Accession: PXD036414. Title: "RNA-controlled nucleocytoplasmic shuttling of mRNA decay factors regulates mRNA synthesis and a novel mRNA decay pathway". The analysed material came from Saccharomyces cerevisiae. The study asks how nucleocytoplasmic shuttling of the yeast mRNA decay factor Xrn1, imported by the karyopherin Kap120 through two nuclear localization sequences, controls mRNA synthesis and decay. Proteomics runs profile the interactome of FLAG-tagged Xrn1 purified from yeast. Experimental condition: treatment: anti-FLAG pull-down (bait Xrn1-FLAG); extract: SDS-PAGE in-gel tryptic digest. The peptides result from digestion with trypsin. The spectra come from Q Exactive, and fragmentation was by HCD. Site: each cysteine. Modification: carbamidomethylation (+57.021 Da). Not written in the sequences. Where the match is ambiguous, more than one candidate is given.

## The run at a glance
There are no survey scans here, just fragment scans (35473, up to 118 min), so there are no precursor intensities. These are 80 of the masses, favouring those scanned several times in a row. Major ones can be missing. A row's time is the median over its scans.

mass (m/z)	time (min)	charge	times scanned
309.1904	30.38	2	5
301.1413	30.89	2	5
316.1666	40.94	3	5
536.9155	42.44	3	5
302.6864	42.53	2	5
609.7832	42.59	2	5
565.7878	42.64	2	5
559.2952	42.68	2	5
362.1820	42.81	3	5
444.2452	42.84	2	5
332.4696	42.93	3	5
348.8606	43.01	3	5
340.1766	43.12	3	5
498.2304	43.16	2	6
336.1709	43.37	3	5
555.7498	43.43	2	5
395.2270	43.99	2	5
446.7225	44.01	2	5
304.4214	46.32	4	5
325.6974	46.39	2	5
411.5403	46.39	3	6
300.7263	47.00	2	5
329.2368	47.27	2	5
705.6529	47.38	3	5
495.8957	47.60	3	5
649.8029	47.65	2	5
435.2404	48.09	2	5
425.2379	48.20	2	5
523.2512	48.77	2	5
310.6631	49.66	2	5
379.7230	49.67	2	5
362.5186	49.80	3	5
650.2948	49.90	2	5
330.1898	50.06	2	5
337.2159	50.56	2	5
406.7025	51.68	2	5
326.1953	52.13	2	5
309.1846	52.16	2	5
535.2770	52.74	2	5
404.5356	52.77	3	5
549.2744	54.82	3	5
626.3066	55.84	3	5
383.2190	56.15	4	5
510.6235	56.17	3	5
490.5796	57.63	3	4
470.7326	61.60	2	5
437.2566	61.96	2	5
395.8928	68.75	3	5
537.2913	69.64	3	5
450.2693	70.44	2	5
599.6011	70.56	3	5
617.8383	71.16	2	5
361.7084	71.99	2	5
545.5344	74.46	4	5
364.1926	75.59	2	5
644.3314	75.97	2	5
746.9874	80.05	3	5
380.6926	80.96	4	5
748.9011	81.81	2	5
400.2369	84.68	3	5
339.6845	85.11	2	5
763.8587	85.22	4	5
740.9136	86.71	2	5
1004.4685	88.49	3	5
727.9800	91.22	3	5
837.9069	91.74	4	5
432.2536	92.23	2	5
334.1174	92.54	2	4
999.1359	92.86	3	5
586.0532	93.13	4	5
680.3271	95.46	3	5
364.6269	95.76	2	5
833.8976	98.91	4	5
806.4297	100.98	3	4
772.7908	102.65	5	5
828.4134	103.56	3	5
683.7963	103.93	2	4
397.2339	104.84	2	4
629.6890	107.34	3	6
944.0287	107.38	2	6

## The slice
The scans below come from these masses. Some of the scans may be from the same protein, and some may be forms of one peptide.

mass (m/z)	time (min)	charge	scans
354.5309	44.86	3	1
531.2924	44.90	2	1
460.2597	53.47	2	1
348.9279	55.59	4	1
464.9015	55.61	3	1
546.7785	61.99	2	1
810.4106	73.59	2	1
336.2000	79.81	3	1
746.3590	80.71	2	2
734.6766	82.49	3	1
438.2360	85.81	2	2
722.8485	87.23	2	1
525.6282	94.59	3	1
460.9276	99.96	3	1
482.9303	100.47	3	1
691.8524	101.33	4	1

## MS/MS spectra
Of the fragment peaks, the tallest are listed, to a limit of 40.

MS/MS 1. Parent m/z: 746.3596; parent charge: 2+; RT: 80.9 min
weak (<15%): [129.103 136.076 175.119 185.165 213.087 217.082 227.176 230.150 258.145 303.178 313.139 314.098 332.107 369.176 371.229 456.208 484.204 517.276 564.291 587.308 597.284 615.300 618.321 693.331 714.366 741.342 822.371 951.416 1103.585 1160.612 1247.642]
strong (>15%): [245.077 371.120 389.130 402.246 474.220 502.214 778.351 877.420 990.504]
Possible identities: {"DESGILVCTDVGAR": "confident"}
From: ATP-dependent RNA helicase MSS116, mitochondrial (MSS116, P15424)
What each peak is: y1 (175.119), y3 (303.178), y4 (402.246), y5 (517.276), y6 (618.321), y7 (778.351), y8 (877.420), y9 (990.504), y10 (1103.585), y11 (1160.612), y12 (1247.642), b2 (245.077), b3 (332.107), b4 (389.130), b5 (502.214), b6 (615.300), b7 (714.366), b3-H2O (314.098), b4-H2O (371.120), b5-H2O (484.204), b6-H2O (597.284), a2 (217.082), a5 (474.220), a6 (587.308), int(IL) (227.176), int(SGI) (258.145), int(SGIL) (371.229)

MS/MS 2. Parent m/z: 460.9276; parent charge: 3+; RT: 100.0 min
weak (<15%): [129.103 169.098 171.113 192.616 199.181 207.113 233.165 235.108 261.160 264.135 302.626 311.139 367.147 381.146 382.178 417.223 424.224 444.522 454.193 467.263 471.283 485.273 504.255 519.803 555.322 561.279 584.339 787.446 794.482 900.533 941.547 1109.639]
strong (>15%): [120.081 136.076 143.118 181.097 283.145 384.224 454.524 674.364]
Possible identities: {"VAYFLILGHYGK": "confident"}
From: Very-long-chain enoyl-CoA reductase (TSC13, Q99190)
What each peak is: y4 (504.255), y5 (561.279), y6 (674.364), y7 (787.446), y8 (900.533), b2 (171.113), y1-H2O (129.103), a2 (143.118), int(AY-CO) (207.113), int(FL-CO) (233.165), int(AY) (235.108), int(FL) (261.160), int(YF-CO) (283.145), int(YF) (311.139), int(AYF) (382.178), int(YFL) (424.224), imm. F (120.081), imm. Y (136.076)

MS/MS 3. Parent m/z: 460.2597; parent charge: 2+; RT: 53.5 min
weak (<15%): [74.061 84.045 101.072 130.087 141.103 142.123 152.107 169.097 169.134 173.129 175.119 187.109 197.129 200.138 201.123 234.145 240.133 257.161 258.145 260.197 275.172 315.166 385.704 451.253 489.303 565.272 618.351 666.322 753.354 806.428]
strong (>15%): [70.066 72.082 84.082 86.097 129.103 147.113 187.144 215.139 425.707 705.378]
Possible identities: {"LTSETQLK": "confident"}
From: Importin subunit beta-1 (KAP95, Q06142)
What each peak is: y1 (147.113), y2 (260.197), y4 (489.303), y5 (618.351), y6 (705.378), y7 (806.428), b2 (215.139), y1-H2O (129.103), y1-NH3 (130.087), b2-H2O (197.129), a2 (187.144), precursor-H2O++ (451.253), imm. T (74.061), imm. E-H2O (84.045), imm. K-NH3 (84.082), imm. L/I (86.097), imm. Q (101.072)

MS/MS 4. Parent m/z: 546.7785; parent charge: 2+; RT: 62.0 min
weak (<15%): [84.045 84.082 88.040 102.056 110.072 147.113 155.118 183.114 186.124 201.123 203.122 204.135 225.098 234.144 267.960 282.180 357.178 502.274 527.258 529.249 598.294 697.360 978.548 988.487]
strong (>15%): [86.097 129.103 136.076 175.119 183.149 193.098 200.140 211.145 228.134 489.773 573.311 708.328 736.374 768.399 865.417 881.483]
Possible identities: {"NIEYANNVR": "confident"}
From: EH domain-containing and endocytosis protein 1 (EDE1, P34216)
What each peak is: y1 (175.119), y4 (502.274), y5 (573.311), y6 (736.374), y7 (865.417), b2 (228.134), b3 (357.178), a2 (200.140), imm. E-H2O (84.045), imm. L/I (86.097), imm. E (102.056), imm. Y (136.076)

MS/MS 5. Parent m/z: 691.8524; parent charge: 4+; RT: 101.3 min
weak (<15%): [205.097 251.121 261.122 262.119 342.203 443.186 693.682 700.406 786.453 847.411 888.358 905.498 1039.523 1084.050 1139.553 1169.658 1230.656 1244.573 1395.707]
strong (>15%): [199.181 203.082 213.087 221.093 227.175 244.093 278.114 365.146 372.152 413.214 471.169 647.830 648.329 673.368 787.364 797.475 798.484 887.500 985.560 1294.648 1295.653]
Possible identities: {"IIDQQTWFTHVTPYM[Oxidation]TIFLHEK": "probable"}
From: Elongation factor 3B (HEF3, P53978)
What each peak is: y3 (413.214), y5 (673.368), y6 (786.453), y7 (887.500), y10 (1294.648), y10++ (647.830), y11 (1395.707), y17++ (1084.050), b2 (227.175), b3 (342.203), y10-CH4SO (1230.656), y18-NH3++ (1139.553), a2 (199.181), int(DQQ) (372.152), y10++ M+1 (648.329), y10 M+1 (1295.653)

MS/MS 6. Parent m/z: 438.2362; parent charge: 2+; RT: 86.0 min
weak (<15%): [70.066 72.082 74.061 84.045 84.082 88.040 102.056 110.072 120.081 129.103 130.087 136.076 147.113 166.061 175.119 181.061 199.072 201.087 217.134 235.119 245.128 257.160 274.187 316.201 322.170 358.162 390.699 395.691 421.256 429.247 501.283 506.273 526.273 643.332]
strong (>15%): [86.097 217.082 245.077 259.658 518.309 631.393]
Possible identities: {"DELPFVR": "confident"}
From: ATP-dependent RNA helicase MSS116, mitochondrial (MSS116, P15424)
What each peak is: y1 (175.119), y2 (274.187), y3 (421.256), y4 (518.309), y4++ (259.658), y5 (631.393), y5++ (316.201), b2 (245.077), b3 (358.162), y2-NH3 (257.160), y4-NH3 (501.283), a1 (88.040), a2 (217.082), int(PF-CO) (217.134), int(PF) (245.128), imm. P (70.066), imm. V (72.082), imm. E-H2O (84.045), imm. L/I (86.097), imm. E (102.056), imm. F (120.081)

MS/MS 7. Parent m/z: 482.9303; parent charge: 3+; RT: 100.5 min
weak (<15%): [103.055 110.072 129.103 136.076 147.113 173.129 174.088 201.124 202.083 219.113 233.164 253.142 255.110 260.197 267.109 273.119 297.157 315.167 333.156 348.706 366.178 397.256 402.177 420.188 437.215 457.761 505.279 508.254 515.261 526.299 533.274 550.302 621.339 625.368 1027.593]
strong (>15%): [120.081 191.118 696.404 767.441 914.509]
Possible identities: {"FANSIFAAVEHIK": "confident"}
From: ATP-dependent RNA helicase MSS116, mitochondrial (MSS116, P15424)
What each peak is: y1 (147.113), y2 (260.197), y3 (397.256), y4 (526.299), y5 (625.368), y6 (696.404), y6++ (348.706), y7 (767.441), y8 (914.509), y8++ (457.761), y9 (1027.593), b2 (219.113), b3 (333.156), b4 (420.188), b5 (533.274), y1-H2O (129.103), b4-H2O (402.177), b5-H2O (515.261), a2 (191.118), a5 (505.279), int(SI-CO) (173.129), int(NS-CO) (174.088), int(SI) (201.124), int(NS) (202.083), int(ANS-H2O) (255.110), int(EH) (267.109), int(ANS) (273.119), int(NSI-H2O) (297.157), int(NSI) (315.167), int(VEH) (366.178), int(AVEH) (437.215), imm. H (110.072), imm. F (120.081)

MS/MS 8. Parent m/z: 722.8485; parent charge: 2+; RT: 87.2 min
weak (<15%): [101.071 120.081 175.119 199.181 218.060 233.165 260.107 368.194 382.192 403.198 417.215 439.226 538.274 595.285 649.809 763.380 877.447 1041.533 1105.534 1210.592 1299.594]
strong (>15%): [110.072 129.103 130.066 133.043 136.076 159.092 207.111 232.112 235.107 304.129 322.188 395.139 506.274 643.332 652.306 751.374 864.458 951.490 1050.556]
Possible identities: {"YACVSLVGGTDFR": "confident"}
From: ATP-dependent RNA helicase MSS116, mitochondrial (MSS116, P15424)
What each peak is: y1 (175.119), y2 (322.188), y5 (595.285), y6 (652.306), y7 (751.374), y8 (864.458), y9 (951.490), y10 (1050.556), y11 (1210.592), b2 (235.107), b3 (395.139), a2 (207.111), int(CV-CO) (232.112), int(CV) (260.107), imm. F (120.081), imm. C(cam) (133.043), imm. Y (136.076)

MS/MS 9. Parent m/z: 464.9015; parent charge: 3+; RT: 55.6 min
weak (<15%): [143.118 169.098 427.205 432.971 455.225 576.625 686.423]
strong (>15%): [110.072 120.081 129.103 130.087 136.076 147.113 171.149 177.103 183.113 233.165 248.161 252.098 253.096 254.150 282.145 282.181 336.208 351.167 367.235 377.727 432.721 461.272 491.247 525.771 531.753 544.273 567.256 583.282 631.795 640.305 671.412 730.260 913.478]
Possible identities: {"INDHDLSHSNLK": "confident"}
From: Coatomer subunit delta (RET2, P43621)
What each peak is: y1 (147.113), y4 (461.272), y8 (913.478), y9++ (525.771), y10++ (583.282), y11++ (640.305), y11+++ (427.205), b10++ (567.256), y1-H2O (129.103), y1-NH3 (130.087), y11-NH3++ (631.795), imm. H (110.072)

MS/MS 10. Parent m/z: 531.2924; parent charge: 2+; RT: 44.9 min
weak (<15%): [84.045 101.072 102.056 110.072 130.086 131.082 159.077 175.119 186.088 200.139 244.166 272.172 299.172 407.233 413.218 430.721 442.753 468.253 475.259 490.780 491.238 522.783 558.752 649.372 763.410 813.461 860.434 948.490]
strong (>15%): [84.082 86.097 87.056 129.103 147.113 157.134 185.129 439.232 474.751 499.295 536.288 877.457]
Possible identities: {"LANNIM[Oxidation]NKK": "confident"}
From: ATP-dependent RNA helicase MSS116, mitochondrial (MSS116, P15424)
What each peak is: y1 (147.113), y4 (536.288), y5 (649.372), y6 (763.410), y7 (877.457), y7++ (439.232), y8 (948.490), y8++ (474.751), b2 (185.129), b3 (299.172), b4 (413.218), y1-H2O (129.103), y1-NH3 (130.086), y7-CH4SO (813.461), y7-NH3 (860.434), y7-CH4SO++ (407.233), y7-NH3++ (430.721), y8-CH4SO++ (442.753), a2 (157.134), precursor-CH4SO++ (499.295), precursor-NH3++ (522.783), int(AN) (186.088), imm. K-NH3 (84.082), imm. L/I (86.097), imm. N (87.056)

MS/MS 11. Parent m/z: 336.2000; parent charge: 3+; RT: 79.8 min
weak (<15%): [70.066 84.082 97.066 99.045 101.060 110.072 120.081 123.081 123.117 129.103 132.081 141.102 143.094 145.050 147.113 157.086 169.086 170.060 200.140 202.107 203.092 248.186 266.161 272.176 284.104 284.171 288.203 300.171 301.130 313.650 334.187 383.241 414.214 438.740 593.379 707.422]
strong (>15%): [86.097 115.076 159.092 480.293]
Possible identities: {"IWNIPVHK": "confident"}
From: Sterol O-acyltransferase 2 (ARE2, P53629)
What each peak is: y1 (147.113), y2 (284.171), y3 (383.241), y4 (480.293), y5 (593.379), y6 (707.422), b2 (300.171), b3 (414.214), y1-H2O (129.103), y2-H2O (266.161), y7-NH3++ (438.740), a2 (272.176), int(WN) (301.130), int(PVH) (334.187), imm. P (70.066), imm. K-NH3 (84.082), imm. L/I (86.097), imm. H (110.072), imm. W (159.092)

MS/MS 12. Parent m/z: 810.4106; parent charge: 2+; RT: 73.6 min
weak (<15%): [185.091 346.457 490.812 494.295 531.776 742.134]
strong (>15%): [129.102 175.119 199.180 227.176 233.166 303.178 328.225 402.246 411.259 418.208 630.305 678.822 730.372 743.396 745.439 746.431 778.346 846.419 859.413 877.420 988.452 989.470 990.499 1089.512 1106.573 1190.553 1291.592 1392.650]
Relative to scan 1, the neutral mass is about 128.10 Da heavier. The peaks in common include scan 1's y1, y3, y4, y7, y8 and y9. Moved by the same mass: that scan's b5 to 630.305 (b6 here), b6 to 743.396 (b7 here).
Possible identities: {"KDESGILVCTDVGAR": "probable"}
From: ATP-dependent RNA helicase MSS116, mitochondrial (MSS116, P15424)
What each peak is: y1 (175.119), y3 (303.178), y4 (402.246), y7 (778.346), y8 (877.420), y9 (990.499), b6 (630.305), b7 (743.396), y8-H2O (859.413), b13-H2O++ (678.822)
Looks chimeric with: ILTTTTEEPSLEER (2+), giving b2 (227.176), b3 (328.225), y6 (730.372), y8 (988.452), y9 (1089.512), y10 (1190.553), y11 (1291.592), y12 (1392.650)

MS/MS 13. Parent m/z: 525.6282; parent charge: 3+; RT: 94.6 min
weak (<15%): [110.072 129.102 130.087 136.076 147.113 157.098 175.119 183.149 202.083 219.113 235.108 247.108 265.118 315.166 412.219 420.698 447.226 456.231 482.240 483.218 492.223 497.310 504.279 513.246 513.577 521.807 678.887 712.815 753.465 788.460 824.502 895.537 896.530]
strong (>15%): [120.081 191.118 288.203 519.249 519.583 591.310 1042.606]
Relative to scan 7, this peptide measures about 128.09 Da heavier. The peaks in common include scan 7's b2 and y1. Shifted by that mass, divided by the ion's charge: that scan's y5 to 753.465 (y6 here), y6 to 824.502 (y7 here), y7 to 895.537 (y8 here), y8 to 1042.606 (y9 here), y8++ to 521.807 (y9++ here).
Possible identities: {"FANSIFAAVEHIKK": "probable"}
From: ATP-dependent RNA helicase MSS116, mitochondrial (MSS116, P15424)
What each peak is: y1 (147.113), y6 (753.465), y7 (824.502), y8 (895.537), y9 (1042.606), y9++ (521.807), y12++ (678.887), b2 (219.113), y1-H2O (129.102), y1-NH3 (130.087), a2 (191.118), int(NS) (202.083), int(NSI) (315.166), imm. H (110.072), imm. F (120.081)

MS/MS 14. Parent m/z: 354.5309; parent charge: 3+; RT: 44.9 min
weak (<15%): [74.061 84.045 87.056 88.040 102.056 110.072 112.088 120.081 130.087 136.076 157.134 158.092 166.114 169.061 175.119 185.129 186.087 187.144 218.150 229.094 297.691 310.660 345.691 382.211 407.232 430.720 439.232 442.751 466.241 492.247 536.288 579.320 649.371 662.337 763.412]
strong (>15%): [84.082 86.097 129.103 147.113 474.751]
Same neutral mass as scan 10, in a different charge state and at about the same time. The peaks in common include scan 10's b2, y1, y4, y5, y6, y7++ and y8++.
Possible identities: {"LANNIM[Oxidation]NKK": "confident"}
From: ATP-dependent RNA helicase MSS116, mitochondrial (MSS116, P15424)
What each peak is: y1 (147.113), y1++ (74.061), y4 (536.288), y5 (649.371), y6 (763.412), y6++ (382.211), y7++ (439.232), y8++ (474.751), b2 (185.129), y1-H2O (129.103), y1-NH3 (130.087), y7-CH4SO++ (407.232), y7-NH3++ (430.720), y8-CH4SO++ (442.751), y8-NH3++ (466.241), a2 (157.134), int(AN-CO) (158.092), int(AN) (186.087), int(NN) (229.094), imm. K-NH3 (84.082), imm. L/I (86.097), imm. N (87.056)

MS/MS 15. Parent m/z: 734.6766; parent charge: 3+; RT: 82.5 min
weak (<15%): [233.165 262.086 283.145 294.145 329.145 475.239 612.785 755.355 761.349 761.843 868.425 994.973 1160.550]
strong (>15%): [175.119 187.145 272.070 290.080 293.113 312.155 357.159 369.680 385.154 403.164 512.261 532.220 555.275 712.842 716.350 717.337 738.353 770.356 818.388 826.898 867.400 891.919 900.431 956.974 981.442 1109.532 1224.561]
Possible identities: {"ECLFLDTVDKNEPEAHER": "confident"}
From: ATP-dependent RNA helicase MSS116, mitochondrial (MSS116, P15424)
What each peak is: y1 (175.119), y4 (512.261), y6 (738.353), y6++ (369.680), y7 (867.400), y8 (981.442), y9 (1109.532), y9++ (555.275), y10 (1224.561), y10++ (612.785), y12++ (712.842), y13++ (770.356), y14++ (826.898), y15++ (900.431), y16++ (956.974), b2 (290.080), b3 (403.164), y13-H2O++ (761.349), y13-NH3++ (761.843), y14-NH3++ (818.388), y15-NH3++ (891.919), b2-H2O (272.070), b3-H2O (385.154), b4-H2O (532.220), a2 (262.086)

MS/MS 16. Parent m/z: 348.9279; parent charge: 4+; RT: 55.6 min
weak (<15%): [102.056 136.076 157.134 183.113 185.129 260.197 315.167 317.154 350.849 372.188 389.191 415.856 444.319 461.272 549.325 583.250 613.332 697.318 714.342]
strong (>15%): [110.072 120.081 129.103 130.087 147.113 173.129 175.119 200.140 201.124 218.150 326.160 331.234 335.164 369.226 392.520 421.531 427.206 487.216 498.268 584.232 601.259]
Same neutral mass as scan 9, in a different charge state and at about the same time. Shared peaks include scan 9's y1, y4 and y11+++.
Possible identities: {"INDHDLSHSNLK": "confident"}
From: Coatomer subunit delta (RET2, P43621)
What each peak is: y1 (147.113), y2 (260.197), y4 (461.272), y9+++ (350.849), y10+++ (389.191), y11+++ (427.206), y1-H2O (129.103), y1-NH3 (130.087), a2 (200.140), a3 (315.167), imm. H (110.072)
Looks chimeric with: KNEDNLLAK (3+), giving y2 (218.150), y3 (331.234), b3 (372.188), y4 (444.319), b4 (487.216), b5 (601.259), b6 (714.342)

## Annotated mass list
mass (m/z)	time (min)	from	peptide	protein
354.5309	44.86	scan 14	LANNIM[Oxidation]NKK	MSS116
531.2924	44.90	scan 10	LANNIM[Oxidation]NKK	MSS116
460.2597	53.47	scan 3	LTSETQLK	KAP95
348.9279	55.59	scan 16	INDHDLSHSNLK	RET2
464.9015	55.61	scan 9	INDHDLSHSNLK	RET2
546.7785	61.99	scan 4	NIEYANNVR	EDE1
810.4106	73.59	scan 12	KDESGILVCTDVGAR	MSS116
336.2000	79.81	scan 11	IWNIPVHK	ARE2
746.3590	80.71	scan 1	DESGILVCTDVGAR	MSS116
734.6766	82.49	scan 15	ECLFLDTVDKNEPEAHER	MSS116
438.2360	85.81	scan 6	DELPFVR	MSS116
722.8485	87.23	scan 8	YACVSLVGGTDFR	MSS116
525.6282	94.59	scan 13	FANSIFAAVEHIKK	MSS116
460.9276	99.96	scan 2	VAYFLILGHYGK	TSC13
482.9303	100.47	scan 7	FANSIFAAVEHIK	MSS116
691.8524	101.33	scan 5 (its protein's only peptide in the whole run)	IIDQQTWFTHVTPYM[Oxidation]TIFLHEK	HEF3 (rests on one peptide)

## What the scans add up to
- Scans 1, 6, 7, 8, 10, 12, 13, 14 and 15: 8 peptides of ATP-dependent RNA helicase MSS116, mitochondrial (MSS116, P15424). These scans cover residues 213-225, 315-341, 352-365, 424-438 and 483-489 of its 664 residues.